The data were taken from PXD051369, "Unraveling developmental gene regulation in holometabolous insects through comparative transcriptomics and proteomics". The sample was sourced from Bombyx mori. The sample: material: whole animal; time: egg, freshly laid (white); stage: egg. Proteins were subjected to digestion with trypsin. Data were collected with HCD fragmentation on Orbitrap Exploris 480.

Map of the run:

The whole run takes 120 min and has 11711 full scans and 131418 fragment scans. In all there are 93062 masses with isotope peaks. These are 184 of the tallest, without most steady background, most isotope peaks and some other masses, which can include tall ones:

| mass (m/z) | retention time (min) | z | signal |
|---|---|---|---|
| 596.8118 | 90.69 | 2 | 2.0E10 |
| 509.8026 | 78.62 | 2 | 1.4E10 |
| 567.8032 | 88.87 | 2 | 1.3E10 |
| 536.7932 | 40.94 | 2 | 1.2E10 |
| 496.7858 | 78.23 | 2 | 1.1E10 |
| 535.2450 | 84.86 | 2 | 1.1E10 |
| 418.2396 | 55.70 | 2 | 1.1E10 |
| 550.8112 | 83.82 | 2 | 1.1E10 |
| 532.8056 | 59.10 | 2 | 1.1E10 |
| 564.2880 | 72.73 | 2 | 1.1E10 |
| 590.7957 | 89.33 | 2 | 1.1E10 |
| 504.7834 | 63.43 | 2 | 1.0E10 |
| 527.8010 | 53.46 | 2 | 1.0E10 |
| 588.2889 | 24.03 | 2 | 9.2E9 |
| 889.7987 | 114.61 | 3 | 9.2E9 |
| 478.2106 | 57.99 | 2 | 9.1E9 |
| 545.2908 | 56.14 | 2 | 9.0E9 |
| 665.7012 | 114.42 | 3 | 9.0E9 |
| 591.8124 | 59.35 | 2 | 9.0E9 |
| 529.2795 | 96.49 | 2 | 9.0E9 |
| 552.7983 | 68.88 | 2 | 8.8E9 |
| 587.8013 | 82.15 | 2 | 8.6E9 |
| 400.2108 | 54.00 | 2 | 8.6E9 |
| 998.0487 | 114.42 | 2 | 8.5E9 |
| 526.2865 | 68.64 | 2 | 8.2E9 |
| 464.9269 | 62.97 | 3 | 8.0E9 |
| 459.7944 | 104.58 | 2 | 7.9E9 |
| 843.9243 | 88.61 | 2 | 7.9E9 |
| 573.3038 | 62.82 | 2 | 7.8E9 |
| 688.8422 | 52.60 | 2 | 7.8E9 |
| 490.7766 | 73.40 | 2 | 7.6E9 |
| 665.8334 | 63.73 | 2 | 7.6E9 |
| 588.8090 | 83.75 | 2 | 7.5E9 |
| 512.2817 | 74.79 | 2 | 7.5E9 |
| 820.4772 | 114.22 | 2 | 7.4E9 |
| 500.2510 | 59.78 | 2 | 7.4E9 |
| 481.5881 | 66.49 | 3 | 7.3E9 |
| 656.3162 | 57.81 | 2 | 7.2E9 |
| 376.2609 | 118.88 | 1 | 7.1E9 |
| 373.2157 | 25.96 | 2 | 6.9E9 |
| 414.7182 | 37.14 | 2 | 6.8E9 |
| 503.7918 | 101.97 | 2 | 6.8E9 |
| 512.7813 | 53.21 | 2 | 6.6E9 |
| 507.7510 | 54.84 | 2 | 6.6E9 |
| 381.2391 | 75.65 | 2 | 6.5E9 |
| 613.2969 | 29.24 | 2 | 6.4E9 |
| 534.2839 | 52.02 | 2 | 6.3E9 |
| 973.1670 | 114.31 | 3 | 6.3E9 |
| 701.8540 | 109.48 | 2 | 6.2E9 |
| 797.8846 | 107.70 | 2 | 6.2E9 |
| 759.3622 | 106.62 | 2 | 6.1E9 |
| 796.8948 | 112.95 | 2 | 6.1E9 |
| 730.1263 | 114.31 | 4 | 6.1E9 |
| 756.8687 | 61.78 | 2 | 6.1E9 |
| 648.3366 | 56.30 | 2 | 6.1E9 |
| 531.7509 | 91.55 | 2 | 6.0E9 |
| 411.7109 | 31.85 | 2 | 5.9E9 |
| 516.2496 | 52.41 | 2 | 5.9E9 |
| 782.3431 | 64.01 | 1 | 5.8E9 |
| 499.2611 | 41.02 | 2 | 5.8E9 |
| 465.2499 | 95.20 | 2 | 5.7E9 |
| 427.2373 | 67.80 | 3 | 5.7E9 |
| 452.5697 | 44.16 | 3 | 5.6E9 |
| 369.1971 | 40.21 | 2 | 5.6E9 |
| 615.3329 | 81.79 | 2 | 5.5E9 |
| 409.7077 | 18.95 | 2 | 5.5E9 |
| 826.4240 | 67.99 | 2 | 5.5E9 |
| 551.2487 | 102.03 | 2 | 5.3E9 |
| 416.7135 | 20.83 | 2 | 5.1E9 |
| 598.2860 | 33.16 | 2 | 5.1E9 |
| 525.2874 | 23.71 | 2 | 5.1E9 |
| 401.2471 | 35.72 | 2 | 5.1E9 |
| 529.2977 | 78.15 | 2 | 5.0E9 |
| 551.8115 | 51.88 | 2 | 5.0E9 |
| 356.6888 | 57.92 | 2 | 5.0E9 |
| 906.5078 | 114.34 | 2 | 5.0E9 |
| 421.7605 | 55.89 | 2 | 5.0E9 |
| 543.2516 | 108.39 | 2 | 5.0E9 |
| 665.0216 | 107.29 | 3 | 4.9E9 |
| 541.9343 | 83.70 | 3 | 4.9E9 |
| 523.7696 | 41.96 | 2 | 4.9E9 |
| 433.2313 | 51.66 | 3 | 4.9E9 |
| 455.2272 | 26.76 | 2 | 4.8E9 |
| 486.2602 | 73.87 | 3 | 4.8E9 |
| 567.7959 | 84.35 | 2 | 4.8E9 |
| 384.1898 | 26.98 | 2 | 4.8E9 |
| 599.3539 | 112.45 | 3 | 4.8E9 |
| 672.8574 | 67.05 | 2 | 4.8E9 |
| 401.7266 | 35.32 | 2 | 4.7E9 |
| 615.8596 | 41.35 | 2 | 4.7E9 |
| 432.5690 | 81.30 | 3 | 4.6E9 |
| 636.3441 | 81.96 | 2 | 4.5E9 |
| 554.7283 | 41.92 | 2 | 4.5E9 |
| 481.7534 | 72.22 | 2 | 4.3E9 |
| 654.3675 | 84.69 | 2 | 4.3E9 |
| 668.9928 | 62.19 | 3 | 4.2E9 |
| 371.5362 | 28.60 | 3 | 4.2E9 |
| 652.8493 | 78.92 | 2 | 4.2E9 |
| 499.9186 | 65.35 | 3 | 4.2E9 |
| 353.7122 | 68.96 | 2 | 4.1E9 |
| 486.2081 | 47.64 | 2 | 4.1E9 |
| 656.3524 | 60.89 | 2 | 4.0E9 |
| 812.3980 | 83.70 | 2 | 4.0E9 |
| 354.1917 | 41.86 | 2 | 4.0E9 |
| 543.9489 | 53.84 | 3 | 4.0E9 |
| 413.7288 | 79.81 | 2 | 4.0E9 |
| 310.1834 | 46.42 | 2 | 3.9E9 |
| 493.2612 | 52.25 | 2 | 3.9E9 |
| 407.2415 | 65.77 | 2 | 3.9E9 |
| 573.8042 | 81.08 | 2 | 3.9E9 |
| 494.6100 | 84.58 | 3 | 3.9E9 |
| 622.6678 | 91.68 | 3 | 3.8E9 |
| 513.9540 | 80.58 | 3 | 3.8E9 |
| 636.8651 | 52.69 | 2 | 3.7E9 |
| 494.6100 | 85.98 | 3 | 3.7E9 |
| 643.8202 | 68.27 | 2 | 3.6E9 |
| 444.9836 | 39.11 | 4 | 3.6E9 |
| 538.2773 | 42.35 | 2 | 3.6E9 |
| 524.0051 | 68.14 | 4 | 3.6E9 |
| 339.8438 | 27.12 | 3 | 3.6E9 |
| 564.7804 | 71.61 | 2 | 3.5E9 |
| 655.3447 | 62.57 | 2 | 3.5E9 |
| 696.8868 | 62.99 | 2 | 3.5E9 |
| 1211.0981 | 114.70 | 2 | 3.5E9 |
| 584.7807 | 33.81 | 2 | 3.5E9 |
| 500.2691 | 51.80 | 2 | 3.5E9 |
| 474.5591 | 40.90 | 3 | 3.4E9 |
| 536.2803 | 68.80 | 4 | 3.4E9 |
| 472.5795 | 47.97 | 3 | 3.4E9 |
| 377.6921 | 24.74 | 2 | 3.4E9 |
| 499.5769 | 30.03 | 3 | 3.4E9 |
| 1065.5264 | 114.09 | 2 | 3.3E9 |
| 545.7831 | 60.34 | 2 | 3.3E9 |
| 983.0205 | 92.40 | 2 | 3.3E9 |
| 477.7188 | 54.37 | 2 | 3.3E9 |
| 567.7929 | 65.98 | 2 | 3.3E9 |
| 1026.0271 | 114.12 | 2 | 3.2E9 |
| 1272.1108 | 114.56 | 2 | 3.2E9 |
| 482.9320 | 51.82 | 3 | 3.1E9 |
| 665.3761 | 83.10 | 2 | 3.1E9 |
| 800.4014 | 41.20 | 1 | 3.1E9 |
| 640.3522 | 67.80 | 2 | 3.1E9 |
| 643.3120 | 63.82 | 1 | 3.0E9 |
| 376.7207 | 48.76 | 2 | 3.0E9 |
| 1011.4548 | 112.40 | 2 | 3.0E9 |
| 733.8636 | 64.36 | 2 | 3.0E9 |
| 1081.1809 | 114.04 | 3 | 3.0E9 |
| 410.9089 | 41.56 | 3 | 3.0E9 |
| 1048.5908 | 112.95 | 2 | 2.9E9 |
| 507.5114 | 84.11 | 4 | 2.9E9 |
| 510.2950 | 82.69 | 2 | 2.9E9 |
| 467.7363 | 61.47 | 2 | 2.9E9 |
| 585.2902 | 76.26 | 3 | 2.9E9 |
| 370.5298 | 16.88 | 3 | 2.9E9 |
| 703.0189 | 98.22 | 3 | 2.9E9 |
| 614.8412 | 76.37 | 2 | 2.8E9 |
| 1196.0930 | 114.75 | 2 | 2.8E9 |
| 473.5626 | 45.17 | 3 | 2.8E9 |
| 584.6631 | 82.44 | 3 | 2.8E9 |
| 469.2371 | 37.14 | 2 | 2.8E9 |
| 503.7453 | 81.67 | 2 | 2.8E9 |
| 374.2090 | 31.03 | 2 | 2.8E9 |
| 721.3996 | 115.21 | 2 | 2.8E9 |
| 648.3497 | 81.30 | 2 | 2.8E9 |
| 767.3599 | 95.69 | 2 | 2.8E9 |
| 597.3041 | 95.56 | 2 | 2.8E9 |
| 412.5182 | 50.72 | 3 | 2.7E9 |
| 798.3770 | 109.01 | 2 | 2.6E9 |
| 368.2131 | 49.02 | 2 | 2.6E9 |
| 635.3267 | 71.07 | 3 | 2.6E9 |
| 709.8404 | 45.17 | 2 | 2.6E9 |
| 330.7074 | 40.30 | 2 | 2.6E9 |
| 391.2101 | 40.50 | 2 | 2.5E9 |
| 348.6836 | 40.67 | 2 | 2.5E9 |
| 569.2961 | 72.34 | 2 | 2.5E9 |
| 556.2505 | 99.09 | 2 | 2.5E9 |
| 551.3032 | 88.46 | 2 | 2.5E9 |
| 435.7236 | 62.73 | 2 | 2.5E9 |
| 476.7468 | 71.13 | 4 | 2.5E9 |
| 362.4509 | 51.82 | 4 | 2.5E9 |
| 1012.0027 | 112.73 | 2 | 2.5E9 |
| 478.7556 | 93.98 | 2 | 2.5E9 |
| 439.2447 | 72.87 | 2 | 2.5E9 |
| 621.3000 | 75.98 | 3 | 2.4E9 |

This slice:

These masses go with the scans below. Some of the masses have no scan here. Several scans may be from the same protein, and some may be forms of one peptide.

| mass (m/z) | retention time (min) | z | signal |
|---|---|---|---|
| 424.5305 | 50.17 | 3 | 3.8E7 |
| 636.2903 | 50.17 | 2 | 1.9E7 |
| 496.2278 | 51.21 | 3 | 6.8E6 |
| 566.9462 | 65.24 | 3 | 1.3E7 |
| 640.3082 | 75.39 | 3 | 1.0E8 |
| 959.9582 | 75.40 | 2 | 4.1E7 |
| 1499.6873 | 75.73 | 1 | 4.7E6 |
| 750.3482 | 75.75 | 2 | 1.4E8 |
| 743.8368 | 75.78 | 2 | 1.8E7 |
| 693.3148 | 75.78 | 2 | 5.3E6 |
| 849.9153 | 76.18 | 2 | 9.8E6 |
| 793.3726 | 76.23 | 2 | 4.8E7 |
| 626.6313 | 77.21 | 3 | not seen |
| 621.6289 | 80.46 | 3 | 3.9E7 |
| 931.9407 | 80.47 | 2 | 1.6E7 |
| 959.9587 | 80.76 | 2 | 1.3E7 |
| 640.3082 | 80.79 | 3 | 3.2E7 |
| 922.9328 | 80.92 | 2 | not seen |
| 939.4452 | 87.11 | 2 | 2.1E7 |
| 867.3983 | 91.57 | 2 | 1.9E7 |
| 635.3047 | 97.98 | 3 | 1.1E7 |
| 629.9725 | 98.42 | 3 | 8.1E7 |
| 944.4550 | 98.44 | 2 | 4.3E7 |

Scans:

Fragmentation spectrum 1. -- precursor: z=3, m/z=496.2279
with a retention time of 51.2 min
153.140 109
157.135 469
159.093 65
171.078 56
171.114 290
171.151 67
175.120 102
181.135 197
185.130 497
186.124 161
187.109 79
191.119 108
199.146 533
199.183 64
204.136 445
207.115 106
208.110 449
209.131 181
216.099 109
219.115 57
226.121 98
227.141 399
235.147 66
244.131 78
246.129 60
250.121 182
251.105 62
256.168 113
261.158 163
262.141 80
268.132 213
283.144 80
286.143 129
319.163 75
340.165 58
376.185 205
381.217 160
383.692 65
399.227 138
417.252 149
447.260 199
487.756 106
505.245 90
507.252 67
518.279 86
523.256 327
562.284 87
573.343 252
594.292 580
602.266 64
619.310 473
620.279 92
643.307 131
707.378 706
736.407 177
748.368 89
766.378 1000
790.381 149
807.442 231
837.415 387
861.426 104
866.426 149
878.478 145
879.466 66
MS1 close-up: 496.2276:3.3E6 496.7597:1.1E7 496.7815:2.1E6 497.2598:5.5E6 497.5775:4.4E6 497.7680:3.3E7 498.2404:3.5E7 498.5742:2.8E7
Labelled peaks: y3 +SFK = 381.217, y4 +H = 518.279, y7 +GYQ = 866.426, y8^2 +F = 507.252, b2 +TN = 216.099
Best candidate: TNEEFGYQHSFK (tentative, 60%)
From: Vitellogenin (VG, Q27309), if the peptide is right

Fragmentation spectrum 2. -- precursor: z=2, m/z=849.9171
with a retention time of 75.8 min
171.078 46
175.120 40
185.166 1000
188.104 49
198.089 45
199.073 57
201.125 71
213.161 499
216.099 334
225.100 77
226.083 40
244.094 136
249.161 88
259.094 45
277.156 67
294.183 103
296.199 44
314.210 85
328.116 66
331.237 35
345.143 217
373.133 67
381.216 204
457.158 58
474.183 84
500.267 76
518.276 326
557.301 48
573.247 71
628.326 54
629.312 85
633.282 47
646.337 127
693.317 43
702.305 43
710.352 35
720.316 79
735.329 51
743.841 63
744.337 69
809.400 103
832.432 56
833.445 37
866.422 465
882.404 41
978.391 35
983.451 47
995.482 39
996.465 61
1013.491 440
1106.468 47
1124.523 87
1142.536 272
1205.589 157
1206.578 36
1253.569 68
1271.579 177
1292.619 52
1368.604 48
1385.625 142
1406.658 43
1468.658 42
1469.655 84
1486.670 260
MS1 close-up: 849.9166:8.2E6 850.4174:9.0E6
Labelled peaks: y2 +FK = 294.183, y3 +S = 381.216, y4 +H = 518.276, y5 +Q = 646.337, y6 +Y = 809.400, y7 +G = 866.422, y8 +F = 1013.491, y9 +E = 1142.536, y10 +E = 1271.579, y11 +N = 1385.625, y11^2 = 693.317, y12 +T = 1486.670, y12^2 = 743.841, b2 +LV = 213.161, b3 +T = 314.210, b5 +NE = 557.301, y2-NH3 = 277.156, y4-H2O = 500.267, y5-H2O = 628.326, y5-NH3 = 629.312, y8-H2O = 995.482, y8-NH3 = 996.465, y9-H2O = 1124.523, y10-H2O = 1253.569, y11-NH3 = 1368.604, y12-H2O = 1468.658, y12-NH3 = 1469.655, y12-NH3^2 = 735.329, b3-H2O = 296.199, a2 = 185.166, internal TN-CO = 188.104, internal TN-H2O = 198.089, internal VT = 201.125, internal TN = 216.099, internal HS = 225.100, internal NE-H2O = 226.083, internal NE = 244.094, internal EE = 259.094, internal TNE = 345.143, internal TNEE = 474.183, y12^2 13C = 744.337
Best candidate: LVTNEEFGYQHSFK (confident, 99%)
From: Vitellogenin (VG, Q27309)

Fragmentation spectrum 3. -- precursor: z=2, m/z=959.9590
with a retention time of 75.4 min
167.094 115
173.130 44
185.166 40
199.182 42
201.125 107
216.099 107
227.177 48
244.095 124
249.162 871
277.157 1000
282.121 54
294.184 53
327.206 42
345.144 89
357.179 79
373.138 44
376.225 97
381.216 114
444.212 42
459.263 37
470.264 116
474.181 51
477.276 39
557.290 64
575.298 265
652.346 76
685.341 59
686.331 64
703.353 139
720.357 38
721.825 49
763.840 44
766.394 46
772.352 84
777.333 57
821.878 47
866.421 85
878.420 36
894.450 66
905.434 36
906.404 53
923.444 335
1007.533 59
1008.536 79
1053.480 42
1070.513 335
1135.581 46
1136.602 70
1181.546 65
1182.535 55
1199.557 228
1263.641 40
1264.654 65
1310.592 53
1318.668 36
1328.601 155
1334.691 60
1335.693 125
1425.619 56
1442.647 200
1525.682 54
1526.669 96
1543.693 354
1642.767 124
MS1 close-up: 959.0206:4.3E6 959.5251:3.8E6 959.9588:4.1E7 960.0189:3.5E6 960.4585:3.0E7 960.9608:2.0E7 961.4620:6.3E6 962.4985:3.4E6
Against scan 2, the neutral mass is about 220.08 Da heavier. Recurring here: scan 2's y2 and y3. Shifted by that mass: scan 2's y5 to 866.421 (y6 here).
Labelled peaks: y2 +FK = 294.184, y3 +S = 381.216, y4 +H(+57.02) = 575.298, y5 +Q = 703.353, y6 +Y = 866.421, y7 +G = 923.444, y8 +F = 1070.513, y9 +E = 1199.557, y10 +E = 1328.601, y11 +N = 1442.647, y11^2 = 721.825, y12 +T = 1543.693, y12^2 = 772.352, y13 +V = 1642.767, y13^2 = 821.878, y14^2 +L = 878.420, b2 +YL = 277.157, b3 +V = 376.225, b4 +T = 477.276, b6 +NE = 720.357, y4-H2O = 557.290, y5-H2O = 685.341, y5-NH3 = 686.331, y7-H2O = 905.434, y9-H2O = 1181.546, y9-NH3 = 1182.535, y10-H2O = 1310.592, y11-NH3 = 1425.619, y12-H2O = 1525.682, y12-NH3 = 1526.669, y12-NH3^2 = 763.840, b4-H2O = 459.263, a2 = 249.162, internal VT-CO = 173.130, internal VT = 201.125, internal TN = 216.099, internal NE = 244.095, internal H(+57.02)S = 282.121, internal TNE = 345.144, internal NEE = 373.138, internal VTNE = 444.212
Best candidate: YLVTNEEFGYQH(+57.02)SFK (fairly confident, 90%)
From: Vitellogenin (VG, Q27309)

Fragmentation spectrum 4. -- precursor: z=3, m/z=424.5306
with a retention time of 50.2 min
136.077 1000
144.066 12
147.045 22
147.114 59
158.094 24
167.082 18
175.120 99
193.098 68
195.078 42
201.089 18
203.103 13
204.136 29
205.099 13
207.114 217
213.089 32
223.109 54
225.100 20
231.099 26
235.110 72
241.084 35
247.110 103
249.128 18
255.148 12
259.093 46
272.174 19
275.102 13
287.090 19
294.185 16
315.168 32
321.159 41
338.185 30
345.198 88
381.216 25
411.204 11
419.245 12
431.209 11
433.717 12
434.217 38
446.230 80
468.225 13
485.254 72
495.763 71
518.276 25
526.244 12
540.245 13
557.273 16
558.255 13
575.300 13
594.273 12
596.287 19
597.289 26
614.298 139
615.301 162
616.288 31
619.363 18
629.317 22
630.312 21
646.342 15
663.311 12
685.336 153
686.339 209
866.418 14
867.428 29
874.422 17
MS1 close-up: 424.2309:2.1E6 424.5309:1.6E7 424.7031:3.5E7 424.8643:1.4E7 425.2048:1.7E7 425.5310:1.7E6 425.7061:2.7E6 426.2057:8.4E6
Relative to scan 2, the neutral mass is about 427.25 Da lighter. Shared peaks include that scan's y2, y3, y4, y5 and y7.
Labelled peaks: y1 +K = 147.114, y2 +F = 294.185, y3 +S = 381.216, y4 +H = 518.276, y5 +Q = 646.342, y7 +GY = 866.418, y7^2 = 433.717, b2 +EE = 259.093, y5-NH3 = 629.317, b2-H2O = 241.084, a2 = 231.099, imm. Y = 136.077
Best candidate: EEFGYQHSFK (fairly confident, 95%)
From: Vitellogenin (VG, Q27309)

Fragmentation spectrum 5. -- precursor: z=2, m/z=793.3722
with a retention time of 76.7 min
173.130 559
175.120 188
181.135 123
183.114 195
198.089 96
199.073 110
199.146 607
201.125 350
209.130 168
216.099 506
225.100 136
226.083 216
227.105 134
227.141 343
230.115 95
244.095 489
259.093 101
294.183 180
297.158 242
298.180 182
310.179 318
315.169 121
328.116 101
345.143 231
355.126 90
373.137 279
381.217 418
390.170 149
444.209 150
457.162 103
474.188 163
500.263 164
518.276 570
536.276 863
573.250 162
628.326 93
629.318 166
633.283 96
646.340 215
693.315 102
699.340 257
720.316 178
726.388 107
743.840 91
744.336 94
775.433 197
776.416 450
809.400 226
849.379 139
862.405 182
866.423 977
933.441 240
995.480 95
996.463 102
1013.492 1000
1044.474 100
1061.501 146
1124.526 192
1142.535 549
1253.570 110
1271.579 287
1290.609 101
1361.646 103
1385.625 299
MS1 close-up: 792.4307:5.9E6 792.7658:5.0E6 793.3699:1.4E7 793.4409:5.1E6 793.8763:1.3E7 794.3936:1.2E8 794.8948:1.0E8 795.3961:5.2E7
Against scan 2, the neutral mass is about 113.09 Da lighter. Recurring here: that scan's y6, y7, y8, y9, y10, y11, y11^2 and y12^2. Moved by the same mass: that scan's b3 to 201.125 (b2 here), b5 to 444.209 (b4 here).
Labelled peaks: y2 +FK = 294.183, y3 +S = 381.217, y4 +H = 518.276, y5 +Q = 646.340, y6 +Y = 809.400, y7 +G = 866.423, y8 +F = 1013.492, y9 +E = 1142.535, y10 +E = 1271.579, y11 +N = 1385.625, y11^2 = 693.315, y12^2 +T = 743.840, b2 +VT = 201.125, b3 +N = 315.169, b4 +E = 444.209, b5 +E = 573.250, y4-H2O = 500.263, y5-H2O = 628.326, y8-H2O = 995.480, y8-NH3 = 996.463, y9-H2O = 1124.526, y10-H2O = 1253.570, b2-H2O = 183.114, b3-H2O = 297.158, a2 = 173.130, internal TN-H2O = 198.089, internal TN = 216.099, internal HS = 225.100, internal NE-H2O = 226.083, internal NE = 244.095, internal EE = 259.093, internal TNE = 345.143, internal NEE-H2O = 355.126, internal NEE = 373.137, internal TNEE = 474.188, y12^2 13C = 744.336
Best candidate: VTNEEFGYQHSFK (confident, 99%)
From: Vitellogenin (VG, Q27309)

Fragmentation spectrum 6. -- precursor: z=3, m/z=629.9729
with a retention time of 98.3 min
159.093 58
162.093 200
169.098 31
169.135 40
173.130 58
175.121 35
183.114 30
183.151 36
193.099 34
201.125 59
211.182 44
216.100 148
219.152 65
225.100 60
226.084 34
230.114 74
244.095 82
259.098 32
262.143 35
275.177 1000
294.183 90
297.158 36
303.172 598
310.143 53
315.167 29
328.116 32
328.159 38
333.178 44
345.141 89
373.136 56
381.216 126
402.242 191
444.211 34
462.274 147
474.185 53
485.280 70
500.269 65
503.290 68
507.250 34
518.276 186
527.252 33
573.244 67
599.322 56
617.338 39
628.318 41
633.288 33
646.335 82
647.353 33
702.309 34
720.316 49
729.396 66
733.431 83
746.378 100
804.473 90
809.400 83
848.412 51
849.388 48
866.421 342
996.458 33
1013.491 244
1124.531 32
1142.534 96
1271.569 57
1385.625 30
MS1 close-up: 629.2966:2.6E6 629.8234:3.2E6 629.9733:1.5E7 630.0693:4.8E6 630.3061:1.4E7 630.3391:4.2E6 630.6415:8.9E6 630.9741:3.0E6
Compared with scan 2, the neutral mass is about 189.08 Da heavier. Recurring here: scan 2's y4, y5, y6, y7, y8, y9, y10 and y11. Shifted by that mass: that scan's b2 to 402.242 (b3 here), b3 to 503.290 (b4 here), b5 to 746.378 (b6 here).
Labelled peaks: y2 +FK = 294.183, y3 +S = 381.216, y4 +H = 518.276, y5 +Q = 646.335, y6 +Y = 809.400, y7 +G = 866.421, y8 +F = 1013.491, y8^2 = 507.250, y9 +E = 1142.534, y10 +E = 1271.569, y11 +N = 1385.625, b2 +(+26.02)-YL = 303.172, b3 +V = 402.242, b4 +T = 503.290, b5 +N = 617.338, b6 +E = 746.378, y4-H2O = 500.269, y5-H2O = 628.318, y7-H2O = 848.412, y7-NH3 = 849.388, y8-NH3 = 996.458, y9-H2O = 1124.531, b4-H2O = 485.280, b5-H2O = 599.322, a1 = 162.093, a2 = 275.177, internal VT-CO = 173.130, internal VT-H2O = 183.114, internal VT = 201.125, internal TN = 216.100, internal HS = 225.100, internal NE-H2O = 226.084, internal NE = 244.095, internal VTN-H2O = 297.158, internal VTN = 315.167, internal TNE = 345.141, internal NEE = 373.136, internal VTNE = 444.211, internal TNEE = 474.185
Best candidate: (+26.02)-YLVTNEEFGYQHSFK (fairly confident, 90%)
From: Vitellogenin (VG, Q27309)

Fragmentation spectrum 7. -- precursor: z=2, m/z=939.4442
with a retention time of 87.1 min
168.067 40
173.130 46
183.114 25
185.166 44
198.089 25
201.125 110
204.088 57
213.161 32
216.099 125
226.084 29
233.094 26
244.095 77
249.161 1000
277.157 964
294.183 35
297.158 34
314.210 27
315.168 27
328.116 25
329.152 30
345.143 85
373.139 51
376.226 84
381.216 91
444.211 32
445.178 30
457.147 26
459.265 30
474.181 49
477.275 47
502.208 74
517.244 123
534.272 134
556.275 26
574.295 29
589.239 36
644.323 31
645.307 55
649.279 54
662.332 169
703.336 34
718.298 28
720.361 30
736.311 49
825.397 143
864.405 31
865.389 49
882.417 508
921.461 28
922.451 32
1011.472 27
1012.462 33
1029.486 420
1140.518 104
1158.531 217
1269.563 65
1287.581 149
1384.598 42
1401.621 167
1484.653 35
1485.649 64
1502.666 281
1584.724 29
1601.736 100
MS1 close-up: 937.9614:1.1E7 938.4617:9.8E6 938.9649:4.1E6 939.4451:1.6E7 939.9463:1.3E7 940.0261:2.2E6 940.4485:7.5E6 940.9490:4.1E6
Relative to scan 3, this peptide measures about 41.03 Da lighter. Shared peaks include scan 3's b2, b3, b4, b6, y2 and y3. Moved by the same mass: that scan's y4 to 534.272, y5 to 662.332, y6 to 825.397, y7 to 882.417, y8 to 1029.486.
Labelled peaks: y2 +FK = 294.183, y3 +S = 381.216, y4 +H(+15.99) = 534.272, y5 +Q = 662.332, y6 +Y = 825.397, y7 +G = 882.417, y8 +F = 1029.486, y9 +E = 1158.531, y10 +E = 1287.581, y11 +N = 1401.621, y12 +T = 1502.666, y13 +V = 1601.736, b2 +YL = 277.157, b3 +V = 376.226, b4 +T = 477.275, b6 +NE = 720.361, y4-NH3 = 517.244, y5-H2O = 644.323, y5-NH3 = 645.307, y7-H2O = 864.405, y7-NH3 = 865.389, y8-H2O = 1011.472, y8-NH3 = 1012.462, y9-H2O = 1140.518, y10-H2O = 1269.563, y11-NH3 = 1384.598, y12-H2O = 1484.653, y12-NH3 = 1485.649, b4-H2O = 459.265, b5-NH3 = 574.295, b6-NH3 = 703.336, a2 = 249.161, internal VT-CO = 173.130, internal VT-H2O = 183.114, internal LV-CO = 185.166, internal TN-H2O = 198.089, internal VT = 201.125, internal LV = 213.161, internal TN = 216.099, internal NE-H2O = 226.084, internal NE = 244.095, internal VTN-H2O = 297.158, internal LVT = 314.210, internal VTN = 315.168, internal TNE = 345.143, internal NEE = 373.139, internal VTNE = 444.211, internal GYQH(+15.99) = 502.208
Best candidate: YLVTNEEFGYQH(+15.99)SFK (fairly confident, 90%)
From: Vitellogenin (VG, Q27309)

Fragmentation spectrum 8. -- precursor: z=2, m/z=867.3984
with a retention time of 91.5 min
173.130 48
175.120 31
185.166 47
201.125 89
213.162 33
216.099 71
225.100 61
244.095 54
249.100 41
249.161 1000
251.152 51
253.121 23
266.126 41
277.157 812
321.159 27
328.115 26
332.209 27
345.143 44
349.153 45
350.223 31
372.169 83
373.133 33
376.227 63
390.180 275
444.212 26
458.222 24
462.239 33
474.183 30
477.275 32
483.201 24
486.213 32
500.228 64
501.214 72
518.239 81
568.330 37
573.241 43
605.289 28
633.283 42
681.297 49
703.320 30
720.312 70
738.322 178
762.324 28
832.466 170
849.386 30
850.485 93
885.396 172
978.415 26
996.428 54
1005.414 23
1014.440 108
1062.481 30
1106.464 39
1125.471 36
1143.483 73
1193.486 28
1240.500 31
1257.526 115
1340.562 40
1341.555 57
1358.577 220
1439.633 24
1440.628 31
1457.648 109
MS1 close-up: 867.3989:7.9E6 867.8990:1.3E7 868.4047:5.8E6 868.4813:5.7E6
Relative to scan 3, this peptide measures about 185.12 Da lighter. Shared peaks include scan 3's b2, b3 and b4. Shifted by that mass: scan 3's y4 to 390.180 (y3 here), y5 to 518.239 (y4 here), y7 to 738.322 (y6 here), y8 to 885.396 (y7 here), y9 to 1014.440 (y8 here).
Labelled peaks: y2 +SF = 253.121, y3 +H = 390.180, y4 +Q = 518.239, y6 +GY = 738.322, y7 +F = 885.396, y8 +E = 1014.440, y9 +E = 1143.483, y10 +N = 1257.526, y11 +T = 1358.577, y12 +V = 1457.648, b2 +YL = 277.157, b3 +V = 376.227, b4 +T = 477.275, y3-H2O = 372.169, y4-H2O = 500.228, y4-NH3 = 501.214, y6-H2O = 720.312, y8-H2O = 996.428, y9-H2O = 1125.471, y10-NH3 = 1240.500, y11-H2O = 1340.562, y11-NH3 = 1341.555, y12-H2O = 1439.633, y12-NH3 = 1440.628, a2 = 249.161, internal VT-CO = 173.130, internal LV-CO = 185.166, internal VT = 201.125, internal LV = 213.162, internal TN = 216.099, internal HS = 225.100, internal NE = 244.095, internal QH = 266.126, internal TNE = 345.143, internal GYQ = 349.153, internal VTNE = 444.212, internal TNEE = 474.183, internal GYQH = 486.213
Best candidate: YLVTNEEFGYQHSF (confident, 99%)
From: Vitellogenin (VG, Q27309)

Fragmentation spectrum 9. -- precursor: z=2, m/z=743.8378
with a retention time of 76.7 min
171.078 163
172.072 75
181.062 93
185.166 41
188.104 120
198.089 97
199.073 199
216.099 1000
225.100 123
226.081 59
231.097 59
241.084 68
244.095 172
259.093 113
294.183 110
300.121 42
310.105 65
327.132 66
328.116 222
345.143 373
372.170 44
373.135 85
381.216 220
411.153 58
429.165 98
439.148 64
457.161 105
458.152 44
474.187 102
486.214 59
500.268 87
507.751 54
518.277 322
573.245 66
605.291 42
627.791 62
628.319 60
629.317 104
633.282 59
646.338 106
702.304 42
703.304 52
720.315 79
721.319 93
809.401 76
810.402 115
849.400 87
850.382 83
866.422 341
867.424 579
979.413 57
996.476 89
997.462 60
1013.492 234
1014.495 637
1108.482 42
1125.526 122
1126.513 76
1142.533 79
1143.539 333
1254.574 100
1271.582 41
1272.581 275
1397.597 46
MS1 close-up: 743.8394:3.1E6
Against scan 5, this peptide measures about 99.07 Da lighter. Shared peaks include that scan's y3, y4, y5, y6, y7, y8, y9 and y10. Moved by the same mass: scan 5's b3 to 216.099 (b2 here), b4 to 345.143 (b3 here), b5 to 474.187 (b4 here).
Labelled peaks: y2 +FK = 294.183, y3 +S = 381.216, y4 +H = 518.277, y5 +Q = 646.338, y6 +Y = 809.401, y7 +G = 866.422, y8 +F = 1013.492, y9 +E = 1142.533, y10 +E = 1271.582, b2 +TN = 216.099, b3 +E = 345.143, b4 +E = 474.187, y4-H2O = 500.268, y5-H2O = 628.319, y7-NH3 = 849.400, b2-H2O = 198.089, b2-NH3 = 199.073, b3-H2O = 327.132, b3-NH3 = 328.116, b4-NH3 = 457.161, a2 = 188.104, internal HS = 225.100, internal EE-H2O = 241.084, internal NE = 244.095, internal EE = 259.093, internal HSF = 372.170, internal GYQH = 486.214
Best candidate: TNEEFGYQHSFK (confident, 99%)
From: Vitellogenin (VG, Q27309)

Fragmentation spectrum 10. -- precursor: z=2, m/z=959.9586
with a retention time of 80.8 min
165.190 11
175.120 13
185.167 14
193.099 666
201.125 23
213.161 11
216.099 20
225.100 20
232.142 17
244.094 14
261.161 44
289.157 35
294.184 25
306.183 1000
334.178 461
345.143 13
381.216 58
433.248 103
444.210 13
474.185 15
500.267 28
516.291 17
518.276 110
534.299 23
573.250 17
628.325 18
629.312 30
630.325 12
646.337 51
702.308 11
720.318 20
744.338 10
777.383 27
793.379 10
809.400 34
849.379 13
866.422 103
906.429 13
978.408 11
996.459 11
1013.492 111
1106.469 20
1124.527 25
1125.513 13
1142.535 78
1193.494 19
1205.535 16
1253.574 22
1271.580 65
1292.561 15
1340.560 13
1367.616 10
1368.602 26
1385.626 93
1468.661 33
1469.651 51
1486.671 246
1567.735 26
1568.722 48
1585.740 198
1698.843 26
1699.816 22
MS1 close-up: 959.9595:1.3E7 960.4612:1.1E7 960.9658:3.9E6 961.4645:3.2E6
Compared with scan 6, this peptide measures about 31.01 Da heavier. Recurring here: scan 6's y4, y5, y6, y7, y8, y9, y10 and y11. Moved by the same mass: scan 6's b2 to 334.178, b3 to 433.248, b4 to 534.299, b6 to 777.383.
Labelled peaks: y2 +FK = 294.184, y3 +S = 381.216, y4 +H = 518.276, y5 +Q = 646.337, y6 +Y = 809.400, y7 +G = 866.422, y8 +F = 1013.492, y9 +E = 1142.535, y10 +E = 1271.580, y11 +N = 1385.626, y12 +T = 1486.671, y13 +V = 1585.740, y13^2 = 793.379, b2 +(+57.02)-YL = 334.178, b3 +V = 433.248, b4 +T = 534.299, b6 +NE = 777.383, b7 +E = 906.429, y4-H2O = 500.267, y5-H2O = 628.325, y5-NH3 = 629.312, y8-NH3 = 996.459, y9-H2O = 1124.527, y9-NH3 = 1125.513, y10-H2O = 1253.574, y11-H2O = 1367.616, y11-NH3 = 1368.602, y12-H2O = 1468.661, y12-NH3 = 1469.651, y13-H2O = 1567.735, y13-NH3 = 1568.722, b4-H2O = 516.291, b5-H2O = 630.325, a1 = 193.099, a2 = 306.183, internal LV-CO = 185.167, internal VT = 201.125, internal LV = 213.161, internal TN = 216.099, internal HS = 225.100, internal NE = 244.094, internal TNE = 345.143, internal VTNE = 444.210, internal TNEE = 474.185
Best candidate: (+57.02)-YLVTNEEFGYQHSFK (leaning, 70%)
From: Vitellogenin (VG, Q27309), if the peptide is right

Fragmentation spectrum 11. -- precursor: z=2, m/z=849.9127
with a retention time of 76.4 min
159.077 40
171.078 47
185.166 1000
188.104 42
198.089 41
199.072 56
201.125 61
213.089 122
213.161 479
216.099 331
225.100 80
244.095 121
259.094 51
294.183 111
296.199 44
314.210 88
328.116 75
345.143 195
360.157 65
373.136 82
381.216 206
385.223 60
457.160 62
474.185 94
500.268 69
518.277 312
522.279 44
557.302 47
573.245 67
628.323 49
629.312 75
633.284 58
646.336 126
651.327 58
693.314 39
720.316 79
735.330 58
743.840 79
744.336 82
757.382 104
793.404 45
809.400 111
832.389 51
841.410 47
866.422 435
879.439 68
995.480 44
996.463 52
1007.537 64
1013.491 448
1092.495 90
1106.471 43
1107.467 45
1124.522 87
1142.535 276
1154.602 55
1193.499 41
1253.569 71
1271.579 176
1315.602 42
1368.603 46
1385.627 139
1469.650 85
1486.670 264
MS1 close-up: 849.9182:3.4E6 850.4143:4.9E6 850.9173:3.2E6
The same precursor as scan 2. Recurring here: that scan's y7, y8, y9, y10, y11, y11^2, y12 and y12^2.
Labelled peaks: y2 +FK = 294.183, y3 +S = 381.216, y4 +H = 518.277, y5 +Q = 646.336, y6 +Y = 809.400, y7 +G = 866.422, y8 +F = 1013.491, y9 +E = 1142.535, y10 +E = 1271.579, y11 +N = 1385.627, y11^2 = 693.314, y12 +T = 1486.670, y12^2 = 743.840, b2 +LV = 213.161, b3 +T = 314.210, b5 +NE = 557.302, y4-H2O = 500.268, y5-H2O = 628.323, y5-NH3 = 629.312, y8-H2O = 995.480, y8-NH3 = 996.463, y9-H2O = 1124.522, y10-H2O = 1253.569, y11-NH3 = 1368.603, y12-NH3 = 1469.650, y12-NH3^2 = 735.330, b3-H2O = 296.199, a2 = 185.166, parent-NH3^2 = 841.410, internal TN-CO = 188.104, internal TN-H2O = 198.089, internal VT = 201.125, internal TN = 216.099, internal HS = 225.100, internal NE = 244.095, internal EE = 259.094, internal TNE = 345.143, internal NEE = 373.136, internal TNEE = 474.185, y12^2 13C = 744.336
Best candidate: LVTNEEFGYQHSFK (confident, 99%)
From: Vitellogenin (VG, Q27309)

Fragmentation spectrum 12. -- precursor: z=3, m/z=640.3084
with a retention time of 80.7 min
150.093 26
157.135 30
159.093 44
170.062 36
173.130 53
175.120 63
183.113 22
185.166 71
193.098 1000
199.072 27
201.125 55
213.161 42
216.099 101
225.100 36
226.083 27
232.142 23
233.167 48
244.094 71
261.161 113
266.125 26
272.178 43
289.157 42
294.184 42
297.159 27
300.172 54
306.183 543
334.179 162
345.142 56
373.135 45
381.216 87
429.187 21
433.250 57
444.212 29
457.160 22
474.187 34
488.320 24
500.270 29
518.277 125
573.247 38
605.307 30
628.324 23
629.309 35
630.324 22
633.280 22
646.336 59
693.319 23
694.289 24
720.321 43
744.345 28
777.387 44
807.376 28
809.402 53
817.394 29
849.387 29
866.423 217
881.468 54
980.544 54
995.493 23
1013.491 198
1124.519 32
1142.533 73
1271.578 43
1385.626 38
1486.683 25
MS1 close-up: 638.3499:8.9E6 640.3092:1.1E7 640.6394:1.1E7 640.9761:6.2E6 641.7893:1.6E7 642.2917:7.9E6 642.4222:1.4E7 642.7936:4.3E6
Compared with scan 6, the neutral mass is about 31.01 Da heavier. Shared peaks include scan 6's y4, y5, y6, y7, y8, y9, y10 and y11. Shifted by that mass: scan 6's b2 to 334.179, b3 to 433.250, b6 to 777.387.
Labelled peaks: y2 +FK = 294.184, y3 +S = 381.216, y4 +H = 518.277, y5 +Q = 646.336, y6 +Y = 809.402, y7 +G = 866.423, y8 +F = 1013.491, y9 +E = 1142.533, y10 +E = 1271.578, y11 +N = 1385.626, y11^2 = 693.319, y12 +T = 1486.683, b2 +(+57.02)-YL = 334.179, b3 +V = 433.250, b6 +TNE = 777.387, y4-H2O = 500.270, y5-H2O = 628.324, y5-NH3 = 629.309, y9-H2O = 1124.519, b5-H2O = 630.324, a1 = 193.098, a2 = 306.183, internal VT-CO = 173.130, internal VT-H2O = 183.113, internal LV-CO = 185.166, internal VT = 201.125, internal LV = 213.161, internal TN = 216.099, internal HS = 225.100, internal NE-H2O = 226.083, internal NE = 244.094, internal QH = 266.125, internal TNE = 345.142, internal NEE = 373.135, internal VTNE = 444.212, internal TNEE = 474.187
Best candidate: (+57.02)-YLVTNEEFGYQHSFK (leaning, 70%)
From: Vitellogenin (VG, Q27309), if the peptide is right

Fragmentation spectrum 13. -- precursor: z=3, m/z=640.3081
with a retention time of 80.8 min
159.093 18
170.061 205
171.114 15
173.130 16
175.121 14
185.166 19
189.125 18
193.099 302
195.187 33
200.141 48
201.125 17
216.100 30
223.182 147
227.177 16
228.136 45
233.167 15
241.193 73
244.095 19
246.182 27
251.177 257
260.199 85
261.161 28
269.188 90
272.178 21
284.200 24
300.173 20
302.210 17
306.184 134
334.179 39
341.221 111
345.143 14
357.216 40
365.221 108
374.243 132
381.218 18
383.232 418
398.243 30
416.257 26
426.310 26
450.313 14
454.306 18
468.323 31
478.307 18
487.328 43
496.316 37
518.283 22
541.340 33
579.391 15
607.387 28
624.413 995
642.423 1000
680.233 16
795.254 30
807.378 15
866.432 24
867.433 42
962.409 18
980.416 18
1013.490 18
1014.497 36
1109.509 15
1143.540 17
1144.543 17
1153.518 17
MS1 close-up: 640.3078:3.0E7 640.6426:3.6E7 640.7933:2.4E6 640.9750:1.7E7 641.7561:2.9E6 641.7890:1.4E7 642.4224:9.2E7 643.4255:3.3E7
Labelled peaks: y3 +SFK = 381.218, y7 = 866.432, y8 +F = 1013.490, b2 +(+57.02)-YL = 334.179, a1 = 193.099, a2 = 306.184
Best candidate: (+57.02)-YLVTNEEFGYQHSFK (doubtful, 30%)
From: Vitellogenin (VG, Q27309), if the peptide is right

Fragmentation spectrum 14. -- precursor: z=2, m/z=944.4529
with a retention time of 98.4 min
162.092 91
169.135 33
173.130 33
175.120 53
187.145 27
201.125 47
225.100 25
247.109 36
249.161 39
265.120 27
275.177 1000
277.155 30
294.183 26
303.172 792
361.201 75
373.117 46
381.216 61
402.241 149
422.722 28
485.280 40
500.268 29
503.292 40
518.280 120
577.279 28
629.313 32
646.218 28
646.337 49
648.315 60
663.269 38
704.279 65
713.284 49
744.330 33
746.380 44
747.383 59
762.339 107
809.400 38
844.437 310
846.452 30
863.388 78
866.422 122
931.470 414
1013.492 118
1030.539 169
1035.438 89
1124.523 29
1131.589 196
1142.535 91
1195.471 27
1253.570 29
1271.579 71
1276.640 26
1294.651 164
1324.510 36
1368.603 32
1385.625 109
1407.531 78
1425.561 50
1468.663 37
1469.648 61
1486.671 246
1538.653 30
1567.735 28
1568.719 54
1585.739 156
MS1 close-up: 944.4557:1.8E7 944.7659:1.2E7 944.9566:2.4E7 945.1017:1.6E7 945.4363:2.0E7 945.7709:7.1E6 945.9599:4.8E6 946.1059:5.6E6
The same neutral mass as scan 6, at another charge and at about the same time. The peaks in common include that scan's y4, y5, y6, y7, y8, y9, y10 and y11.
Labelled peaks: y2 +FK = 294.183, y3 +S = 381.216, y4 +H = 518.280, y5 +Q = 646.337, y6 +Y = 809.400, y7 +G = 866.422, y8 +F = 1013.492, y9 +E = 1142.535, y10 +E = 1271.579, y11 +N = 1385.625, y12 +T = 1486.671, y13 +V = 1585.739, b2 +(+26.02)-YL = 303.172, b3 +V = 402.241, b4 +T = 503.292, b6 +NE = 746.380, y2-NH3 = 277.155, y4-H2O = 500.268, y5-NH3 = 629.313, y9-H2O = 1124.523, y10-H2O = 1253.570, y11-NH3 = 1368.603, y12-H2O = 1468.663, y12-NH3 = 1469.648, y13-H2O = 1567.735, y13-NH3 = 1568.719, b4-H2O = 485.280, a1 = 162.092, a2 = 275.177, internal VT-CO = 173.130, internal VT = 201.125, internal HS = 225.100
Best candidate: (+26.02)-YLVTNEEFGYQHSFK (fairly confident, 85%)
From: Vitellogenin (VG, Q27309)

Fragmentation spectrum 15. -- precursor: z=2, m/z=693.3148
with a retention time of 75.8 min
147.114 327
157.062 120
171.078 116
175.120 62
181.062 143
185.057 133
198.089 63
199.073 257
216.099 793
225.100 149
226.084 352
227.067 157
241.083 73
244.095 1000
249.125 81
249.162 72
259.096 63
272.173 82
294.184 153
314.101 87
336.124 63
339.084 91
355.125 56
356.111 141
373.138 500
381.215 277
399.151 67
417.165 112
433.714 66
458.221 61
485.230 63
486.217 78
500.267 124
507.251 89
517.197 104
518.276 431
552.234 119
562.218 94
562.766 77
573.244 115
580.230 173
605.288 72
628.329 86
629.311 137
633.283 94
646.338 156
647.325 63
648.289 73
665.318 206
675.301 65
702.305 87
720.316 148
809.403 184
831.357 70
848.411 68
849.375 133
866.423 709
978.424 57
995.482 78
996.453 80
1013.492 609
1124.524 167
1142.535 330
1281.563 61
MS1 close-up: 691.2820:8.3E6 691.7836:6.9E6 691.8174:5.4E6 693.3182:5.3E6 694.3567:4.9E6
Against scan 9, this peptide measures about 101.05 Da lighter. Recurring here: scan 9's y2, y3, y4, y5, y6, y7, y8 and y9. Moved by the same mass: scan 9's b3 to 244.095 (b2 here), b4 to 373.138 (b3 here).
Labelled peaks: y1 +K = 147.114, y2 +F = 294.184, y3 +S = 381.215, y4 +H = 518.276, y5 +Q = 646.338, y6 +Y = 809.403, y7 +G = 866.423, y7^2 = 433.714, y8 +F = 1013.492, y8^2 = 507.251, y9 +E = 1142.535, b2 +NE = 244.095, b3 +E = 373.138, y4-H2O = 500.267, y5-H2O = 628.329, y5-NH3 = 629.311, y7-H2O = 848.411, y8-H2O = 995.482, y9-H2O = 1124.524, y9-H2O^2 = 562.766, b2-H2O = 226.084, b2-NH3 = 227.067, b3-H2O = 355.125, b3-NH3 = 356.111, a2 = 216.099, internal HS = 225.100, internal EE-H2O = 241.083, internal EE = 259.096, internal GYQH = 486.217
Best candidate: NEEFGYQHSFK (confident, 99%)
From: Vitellogenin (VG, Q27309)

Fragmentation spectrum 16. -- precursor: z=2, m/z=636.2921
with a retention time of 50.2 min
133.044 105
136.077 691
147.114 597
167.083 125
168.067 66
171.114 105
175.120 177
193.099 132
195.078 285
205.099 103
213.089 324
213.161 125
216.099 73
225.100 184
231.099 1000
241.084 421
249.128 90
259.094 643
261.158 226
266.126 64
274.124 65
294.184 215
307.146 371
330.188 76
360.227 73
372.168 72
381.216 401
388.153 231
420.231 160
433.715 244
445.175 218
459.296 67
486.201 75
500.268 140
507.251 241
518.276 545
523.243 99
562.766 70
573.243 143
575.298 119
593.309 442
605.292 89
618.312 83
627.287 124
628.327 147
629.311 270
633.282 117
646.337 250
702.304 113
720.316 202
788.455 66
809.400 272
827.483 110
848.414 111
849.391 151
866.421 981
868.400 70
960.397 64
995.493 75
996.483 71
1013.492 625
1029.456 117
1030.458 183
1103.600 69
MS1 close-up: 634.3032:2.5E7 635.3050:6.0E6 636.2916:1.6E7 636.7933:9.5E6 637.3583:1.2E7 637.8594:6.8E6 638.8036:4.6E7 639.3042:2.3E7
The same neutral mass as scan 4, at another charge and at about the same time. The peaks in common include that scan's b2, y1, y2, y3, y4, y5, y7 and y7^2.
Labelled peaks: y1 +K = 147.114, y2 +F = 294.184, y3 +S = 381.216, y4 +H = 518.276, y5 +Q = 646.337, y6 +Y = 809.400, y7 +G = 866.421, y7^2 = 433.715, y8 +F = 1013.492, y8^2 = 507.251, b2 +EE = 259.094, y4-H2O = 500.268, y5-H2O = 628.327, y5-NH3 = 629.311, y7-H2O = 848.414, y7-NH3 = 849.391, y9-H2O^2 = 562.766, b2-H2O = 241.084, b3-H2O = 388.153, b4-H2O = 445.175, b8-H2O = 960.397, a2 = 231.099, parent-H2O^2 = 627.287, internal FG = 205.099, internal HS = 225.100, internal QH = 266.126, internal HSF = 372.168, imm. Y = 136.077
Best candidate: EEFGYQHSFK (confident, 99%)
From: Vitellogenin (VG, Q27309)

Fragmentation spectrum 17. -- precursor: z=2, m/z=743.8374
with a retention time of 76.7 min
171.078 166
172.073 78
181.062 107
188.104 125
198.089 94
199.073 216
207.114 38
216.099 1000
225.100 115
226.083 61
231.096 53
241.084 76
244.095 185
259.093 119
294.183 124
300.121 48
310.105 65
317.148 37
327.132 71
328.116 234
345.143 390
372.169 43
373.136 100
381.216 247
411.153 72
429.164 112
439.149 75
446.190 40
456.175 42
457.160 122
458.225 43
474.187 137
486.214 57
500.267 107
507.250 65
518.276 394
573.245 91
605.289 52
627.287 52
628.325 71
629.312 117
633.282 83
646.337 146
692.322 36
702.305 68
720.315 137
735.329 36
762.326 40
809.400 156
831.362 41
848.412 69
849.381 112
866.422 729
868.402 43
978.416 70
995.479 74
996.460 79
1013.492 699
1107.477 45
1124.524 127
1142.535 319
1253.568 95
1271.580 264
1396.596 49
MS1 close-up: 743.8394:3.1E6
Same precursor as scan 9 and at about the same time. Recurring here: that scan's y3, y4, y5, y6, y7, y8, y9 and y10.
Labelled peaks: y2 +FK = 294.183, y3 +S = 381.216, y4 +H = 518.276, y5 +Q = 646.337, y6 +Y = 809.400, y7 +G = 866.422, y8 +F = 1013.492, y8^2 = 507.250, y9 +E = 1142.535, y10 +E = 1271.580, b2 +TN = 216.099, b3 +E = 345.143, b4 +E = 474.187, y4-H2O = 500.267, y5-H2O = 628.325, y5-NH3 = 629.312, y7-H2O = 848.412, y8-H2O = 995.479, y8-NH3 = 996.460, y9-H2O = 1124.524, y10-H2O = 1253.568, y10-H2O^2 = 627.287, b2-H2O = 198.089, b2-NH3 = 199.073, b3-H2O = 327.132, b3-NH3 = 328.116, b4-H2O = 456.175, b4-NH3 = 457.160, a2 = 188.104, a3 = 317.148, a4 = 446.190, parent-NH3^2 = 735.329, internal HS = 225.100, internal NE-H2O = 226.083, internal EE-H2O = 241.084, internal NE = 244.095, internal EE = 259.093, internal HSF = 372.169, internal NEE = 373.136, internal GYQH = 486.214
Best candidate: TNEEFGYQHSFK (confident, 99%)
From: Vitellogenin (VG, Q27309)

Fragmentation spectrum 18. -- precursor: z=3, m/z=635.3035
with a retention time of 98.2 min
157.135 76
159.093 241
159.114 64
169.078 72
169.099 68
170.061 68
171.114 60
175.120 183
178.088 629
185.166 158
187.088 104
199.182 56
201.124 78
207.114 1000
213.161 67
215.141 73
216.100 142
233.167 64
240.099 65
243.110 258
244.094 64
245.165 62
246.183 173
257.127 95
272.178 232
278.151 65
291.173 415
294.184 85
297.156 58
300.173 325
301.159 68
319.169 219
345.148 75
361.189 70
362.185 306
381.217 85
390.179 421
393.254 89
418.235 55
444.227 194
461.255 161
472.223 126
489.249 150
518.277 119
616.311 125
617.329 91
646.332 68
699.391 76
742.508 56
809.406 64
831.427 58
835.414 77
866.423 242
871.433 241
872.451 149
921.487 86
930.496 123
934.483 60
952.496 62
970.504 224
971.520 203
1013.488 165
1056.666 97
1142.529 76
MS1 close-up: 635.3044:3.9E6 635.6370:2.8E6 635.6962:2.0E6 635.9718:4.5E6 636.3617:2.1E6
Relative to scan 6, this peptide measures about 15.99 Da heavier. The peaks in common include scan 6's y2, y3, y4, y5, y6, y7, y8 and y9. Shifted by that mass: that scan's b2 to 319.169, b3 to 418.235.
Labelled peaks: y2 +FK = 294.184, y3 +S = 381.217, y4 +H = 518.277, y5 +Q = 646.332, y6 +Y = 809.406, y7 +G = 866.423, y8 +F = 1013.488, y9 +E = 1142.529, b2 +(+42.01)-YL = 319.169, b3 +V = 418.235, b2-H2O = 301.159, b5-NH3 = 616.311, a1 = 178.088, a2 = 291.173
Best candidate: (+42.01)-YLVTNEEFGYQHSFK (fairly confident, 85%)
From: Vitellogenin (VG, Q27309)

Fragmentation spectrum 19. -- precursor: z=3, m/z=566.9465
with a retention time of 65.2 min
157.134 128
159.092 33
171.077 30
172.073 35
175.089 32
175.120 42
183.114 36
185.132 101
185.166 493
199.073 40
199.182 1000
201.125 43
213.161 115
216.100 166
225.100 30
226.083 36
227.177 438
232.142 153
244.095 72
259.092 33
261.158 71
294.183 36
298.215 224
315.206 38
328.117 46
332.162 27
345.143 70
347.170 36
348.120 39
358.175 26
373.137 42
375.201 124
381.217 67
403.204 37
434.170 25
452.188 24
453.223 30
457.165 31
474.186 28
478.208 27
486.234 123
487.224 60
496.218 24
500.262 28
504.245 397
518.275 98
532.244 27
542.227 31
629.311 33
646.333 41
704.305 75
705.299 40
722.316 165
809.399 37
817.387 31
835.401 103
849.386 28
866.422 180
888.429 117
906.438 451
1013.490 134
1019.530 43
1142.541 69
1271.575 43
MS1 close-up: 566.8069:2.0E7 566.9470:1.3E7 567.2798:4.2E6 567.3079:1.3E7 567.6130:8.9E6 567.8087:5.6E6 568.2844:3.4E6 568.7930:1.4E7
Same neutral mass as scan 2, at another charge, but 11 min earlier. Shared peaks include scan 2's y3, y4, y5, y6, y7, y8, y9 and y10.
Labelled peaks: y2 +FK = 294.183, y3 +S = 381.217, y4 +H = 518.275, y5 +Q = 646.333, y6 +Y = 809.399, y7 +G = 866.422, y8 +F = 1013.490, y9 +E = 1142.541, y10 +E = 1271.575, b2 +LV = 213.161, y4-H2O = 500.262, y5-NH3 = 629.311, a2 = 185.166, internal TNE = 345.143, internal NEE = 373.137, internal TNEE = 474.186
Best candidate: LVTNEEFGYQHSFK (confident, 99%)
From: Vitellogenin (VG, Q27309)

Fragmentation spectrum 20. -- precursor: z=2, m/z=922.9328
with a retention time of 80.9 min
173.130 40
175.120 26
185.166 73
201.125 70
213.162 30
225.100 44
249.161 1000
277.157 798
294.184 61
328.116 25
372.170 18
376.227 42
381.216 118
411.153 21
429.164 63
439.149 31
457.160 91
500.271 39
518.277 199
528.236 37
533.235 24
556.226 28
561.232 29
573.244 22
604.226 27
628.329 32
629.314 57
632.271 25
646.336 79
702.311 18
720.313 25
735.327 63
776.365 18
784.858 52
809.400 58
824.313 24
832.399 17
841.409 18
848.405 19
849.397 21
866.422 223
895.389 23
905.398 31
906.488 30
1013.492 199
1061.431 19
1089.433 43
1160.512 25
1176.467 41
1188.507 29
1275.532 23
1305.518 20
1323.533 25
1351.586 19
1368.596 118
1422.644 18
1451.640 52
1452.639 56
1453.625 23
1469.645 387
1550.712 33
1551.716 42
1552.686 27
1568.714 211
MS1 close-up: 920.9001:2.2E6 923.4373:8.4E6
Against scan 3, this peptide measures about 74.05 Da lighter. The peaks in common include scan 3's b2, b3, y2 and y3. Shifted by that mass, divided by the ion's charge: that scan's y11 to 1368.596, y12 to 1469.645, y12^2 to 735.327, y13 to 1568.714, y13^2 to 784.858.
Labelled peaks: y2 +FK = 294.184, y3 +S = 381.216, y4 +H = 518.277, y5 +Q = 646.336, y6 +Y = 809.400, y7 +G = 866.422, y8 +F = 1013.492, y11 +N(-17.03)EE = 1368.596, y12 +T = 1469.645, y12^2 = 735.327, y13 +V = 1568.714, y13^2 = 784.858, y14^2 +L = 841.409, b2 +YL = 277.157, b3 +V = 376.227, y4-H2O = 500.271, y5-H2O = 628.329, y5-NH3 = 629.314, y7-H2O = 848.405, y7-NH3 = 849.397, y12-H2O = 1451.640, y13-H2O = 1550.712, y14-H2O^2 = 832.399, a2 = 249.161, internal VT-CO = 173.130, internal LV-CO = 185.166, internal VT = 201.125, internal LV = 213.162, internal HS = 225.100, internal TN(-17.03)E = 328.116, internal HSF = 372.170, internal TN(-17.03)EE = 457.160, y12-H2O 13C = 1452.639, y13-H2O 13C = 1551.716
Best candidate: YLVTN(-17.03)EEFGYQHSFK (leaning, 70%)
From: Vitellogenin (VG, Q27309), if the peptide is right

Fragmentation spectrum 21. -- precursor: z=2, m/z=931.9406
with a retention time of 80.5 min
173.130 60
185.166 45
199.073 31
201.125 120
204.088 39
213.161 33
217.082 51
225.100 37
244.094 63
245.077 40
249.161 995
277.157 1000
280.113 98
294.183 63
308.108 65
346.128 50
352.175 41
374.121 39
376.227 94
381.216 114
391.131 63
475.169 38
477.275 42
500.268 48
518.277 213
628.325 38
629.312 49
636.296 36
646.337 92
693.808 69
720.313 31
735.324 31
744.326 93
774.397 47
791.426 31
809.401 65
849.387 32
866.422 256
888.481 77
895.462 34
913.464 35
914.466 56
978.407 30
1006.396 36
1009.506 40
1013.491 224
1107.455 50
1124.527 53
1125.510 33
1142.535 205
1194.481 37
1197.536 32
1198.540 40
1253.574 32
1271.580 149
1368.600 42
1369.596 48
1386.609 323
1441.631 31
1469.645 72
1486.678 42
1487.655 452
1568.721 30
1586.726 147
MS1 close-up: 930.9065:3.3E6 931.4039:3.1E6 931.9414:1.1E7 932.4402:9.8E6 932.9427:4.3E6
Against scan 3, the neutral mass is about 56.04 Da lighter. Recurring here: scan 3's b2, b3, b4, y2 and y3. Shifted by that mass, divided by the ion's charge: scan 3's y11 to 1386.609, y11^2 to 693.808, y12 to 1487.655, y12^2 to 744.326, y13 to 1586.726.
Labelled peaks: y2 +FK = 294.183, y3 +S = 381.216, y4 +H = 518.277, y5 +Q = 646.337, y6 +Y = 809.401, y7 +G = 866.422, y8 +F = 1013.491, y9 +E = 1142.535, y10 +E = 1271.580, y10^2 = 636.296, y11 +N(+0.98) = 1386.609, y11^2 = 693.808, y12 +T = 1487.655, y12^2 = 744.326, y13 +V = 1586.726, b2 +YL = 277.157, b3 +V = 376.227, b4 +T = 477.275, y4-H2O = 500.268, y5-H2O = 628.325, y5-NH3 = 629.312, y9-H2O = 1124.527, y9-NH3 = 1125.510, y10-H2O = 1253.574, y11-H2O = 1368.600, y12-H2O = 1469.645, y12-H2O^2 = 735.324, y13-H2O = 1568.721, a2 = 249.161, internal VT-CO = 173.130, internal LV-CO = 185.166, internal TN(+0.98)-H2O = 199.073, internal VT = 201.125, internal LV = 213.161, internal TN(+0.98) = 217.082, internal HS = 225.100, internal N(+0.98)E = 245.077, internal TN(+0.98)E = 346.128, internal N(+0.98)EE = 374.121, internal TN(+0.98)EE = 475.169, y11-H2O 13C = 1369.596
Best candidate: YLVTN(+0.98)EEFGYQHSFK (confident, 99%)
From: Vitellogenin (VG, Q27309)

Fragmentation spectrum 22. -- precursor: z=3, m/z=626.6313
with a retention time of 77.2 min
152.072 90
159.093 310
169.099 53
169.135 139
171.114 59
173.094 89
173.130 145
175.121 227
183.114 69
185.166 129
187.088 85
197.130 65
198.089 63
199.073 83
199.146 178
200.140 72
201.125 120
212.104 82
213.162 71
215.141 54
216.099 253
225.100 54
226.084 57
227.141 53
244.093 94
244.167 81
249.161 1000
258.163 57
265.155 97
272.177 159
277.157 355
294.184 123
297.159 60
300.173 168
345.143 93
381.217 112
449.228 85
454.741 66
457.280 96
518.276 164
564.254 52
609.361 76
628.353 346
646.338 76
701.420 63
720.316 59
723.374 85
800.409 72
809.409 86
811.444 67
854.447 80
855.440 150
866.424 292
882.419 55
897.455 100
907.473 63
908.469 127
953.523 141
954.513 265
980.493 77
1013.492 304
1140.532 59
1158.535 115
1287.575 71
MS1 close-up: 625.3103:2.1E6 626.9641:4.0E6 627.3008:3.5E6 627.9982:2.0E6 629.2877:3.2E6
Labelled peaks: none made
Best candidate: unassigned

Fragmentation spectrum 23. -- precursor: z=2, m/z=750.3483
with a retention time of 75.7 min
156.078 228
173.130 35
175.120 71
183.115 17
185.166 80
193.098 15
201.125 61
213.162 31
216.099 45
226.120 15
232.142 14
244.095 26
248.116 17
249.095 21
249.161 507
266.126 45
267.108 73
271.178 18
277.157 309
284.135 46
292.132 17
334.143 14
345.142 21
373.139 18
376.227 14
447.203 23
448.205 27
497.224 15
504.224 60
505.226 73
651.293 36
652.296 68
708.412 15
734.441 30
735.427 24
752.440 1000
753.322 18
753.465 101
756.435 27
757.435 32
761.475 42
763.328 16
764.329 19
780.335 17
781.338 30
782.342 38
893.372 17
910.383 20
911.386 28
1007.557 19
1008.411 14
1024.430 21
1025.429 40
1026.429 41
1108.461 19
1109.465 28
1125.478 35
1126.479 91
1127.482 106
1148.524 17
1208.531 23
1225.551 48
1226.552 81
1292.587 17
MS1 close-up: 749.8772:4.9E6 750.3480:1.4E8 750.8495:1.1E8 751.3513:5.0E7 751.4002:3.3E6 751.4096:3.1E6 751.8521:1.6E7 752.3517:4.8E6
Against scan 8, the neutral mass is about 234.10 Da lighter. The peaks in common include that scan's b2 and b3. Moved by the same mass: that scan's y3 to 156.078 (y1 here), y4 to 284.135 (y2 here), y6 to 504.224 (y4 here), y7 to 651.293 (y5 here), y8 to 780.335 (y6 here).
Labelled peaks: y1 +H = 156.078, y2 +Q = 284.135, y3 +Y = 447.203, y4 +G = 504.224, y5 +F = 651.293, y6 +E = 780.335, b2 +YL = 277.157, b3 +V = 376.227, y2-H2O = 266.126, y2-NH3 = 267.108, a2 = 249.161, internal EFG = 334.143, internal TNE = 345.142, internal NEE = 373.139
Best candidate: YLVTNEEFGYQH (confident, 99%)
From: Vitellogenin (VG, Q27309)

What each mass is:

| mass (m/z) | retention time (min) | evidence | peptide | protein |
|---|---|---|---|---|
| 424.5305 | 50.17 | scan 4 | EEFGYQHSFK | VG |
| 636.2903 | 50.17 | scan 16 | EEFGYQHSFK | VG |
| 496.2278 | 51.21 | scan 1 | TNEEFGYQHSFK (uncertain) | VG, if the peptide is right |
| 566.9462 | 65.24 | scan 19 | LVTNEEFGYQHSFK | VG |
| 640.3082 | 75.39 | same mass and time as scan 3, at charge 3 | YLVTNEEFGYQH(+57.02)SFK | VG |
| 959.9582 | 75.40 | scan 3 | YLVTNEEFGYQH(+57.02)SFK | VG |
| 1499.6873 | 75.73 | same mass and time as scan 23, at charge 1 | YLVTNEEFGYQH | VG |
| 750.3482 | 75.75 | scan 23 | YLVTNEEFGYQH | VG |
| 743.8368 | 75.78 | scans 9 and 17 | TNEEFGYQHSFK | VG |
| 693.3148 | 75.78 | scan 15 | NEEFGYQHSFK | VG |
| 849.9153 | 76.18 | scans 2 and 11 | LVTNEEFGYQHSFK | VG |
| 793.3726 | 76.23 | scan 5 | VTNEEFGYQHSFK | VG |
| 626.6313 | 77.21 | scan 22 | unassigned | - |
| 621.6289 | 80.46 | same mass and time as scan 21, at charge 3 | YLVTN(+0.98)EEFGYQHSFK | VG |
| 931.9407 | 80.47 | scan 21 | YLVTN(+0.98)EEFGYQHSFK | VG |
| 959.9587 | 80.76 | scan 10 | (+57.02)-YLVTNEEFGYQHSFK (uncertain) | VG, if the peptide is right |
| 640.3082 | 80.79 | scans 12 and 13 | (+57.02)-YLVTNEEFGYQHSFK (uncertain) | VG, if the peptide is right |
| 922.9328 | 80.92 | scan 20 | YLVTN(-17.03)EEFGYQHSFK (uncertain) | VG, if the peptide is right |
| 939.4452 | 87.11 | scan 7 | YLVTNEEFGYQH(+15.99)SFK | VG |
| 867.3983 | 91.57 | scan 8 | YLVTNEEFGYQHSF | VG |
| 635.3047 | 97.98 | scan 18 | (+42.01)-YLVTNEEFGYQHSFK | VG |
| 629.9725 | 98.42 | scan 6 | (+26.02)-YLVTNEEFGYQHSFK | VG |
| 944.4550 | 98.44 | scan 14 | (+26.02)-YLVTNEEFGYQHSFK | VG |

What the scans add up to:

- Scans 2, 3, 4, 5, 6, 7, 8, 9, 11, 14, 15, 16, 17, 18, 19, 21 and 23: 8 peptides of Vitellogenin (VG, Q27309). These scans cover residues 767-781 of its 1782 residues. Scans 1, 10, 12, 13 and 20 may belong here too.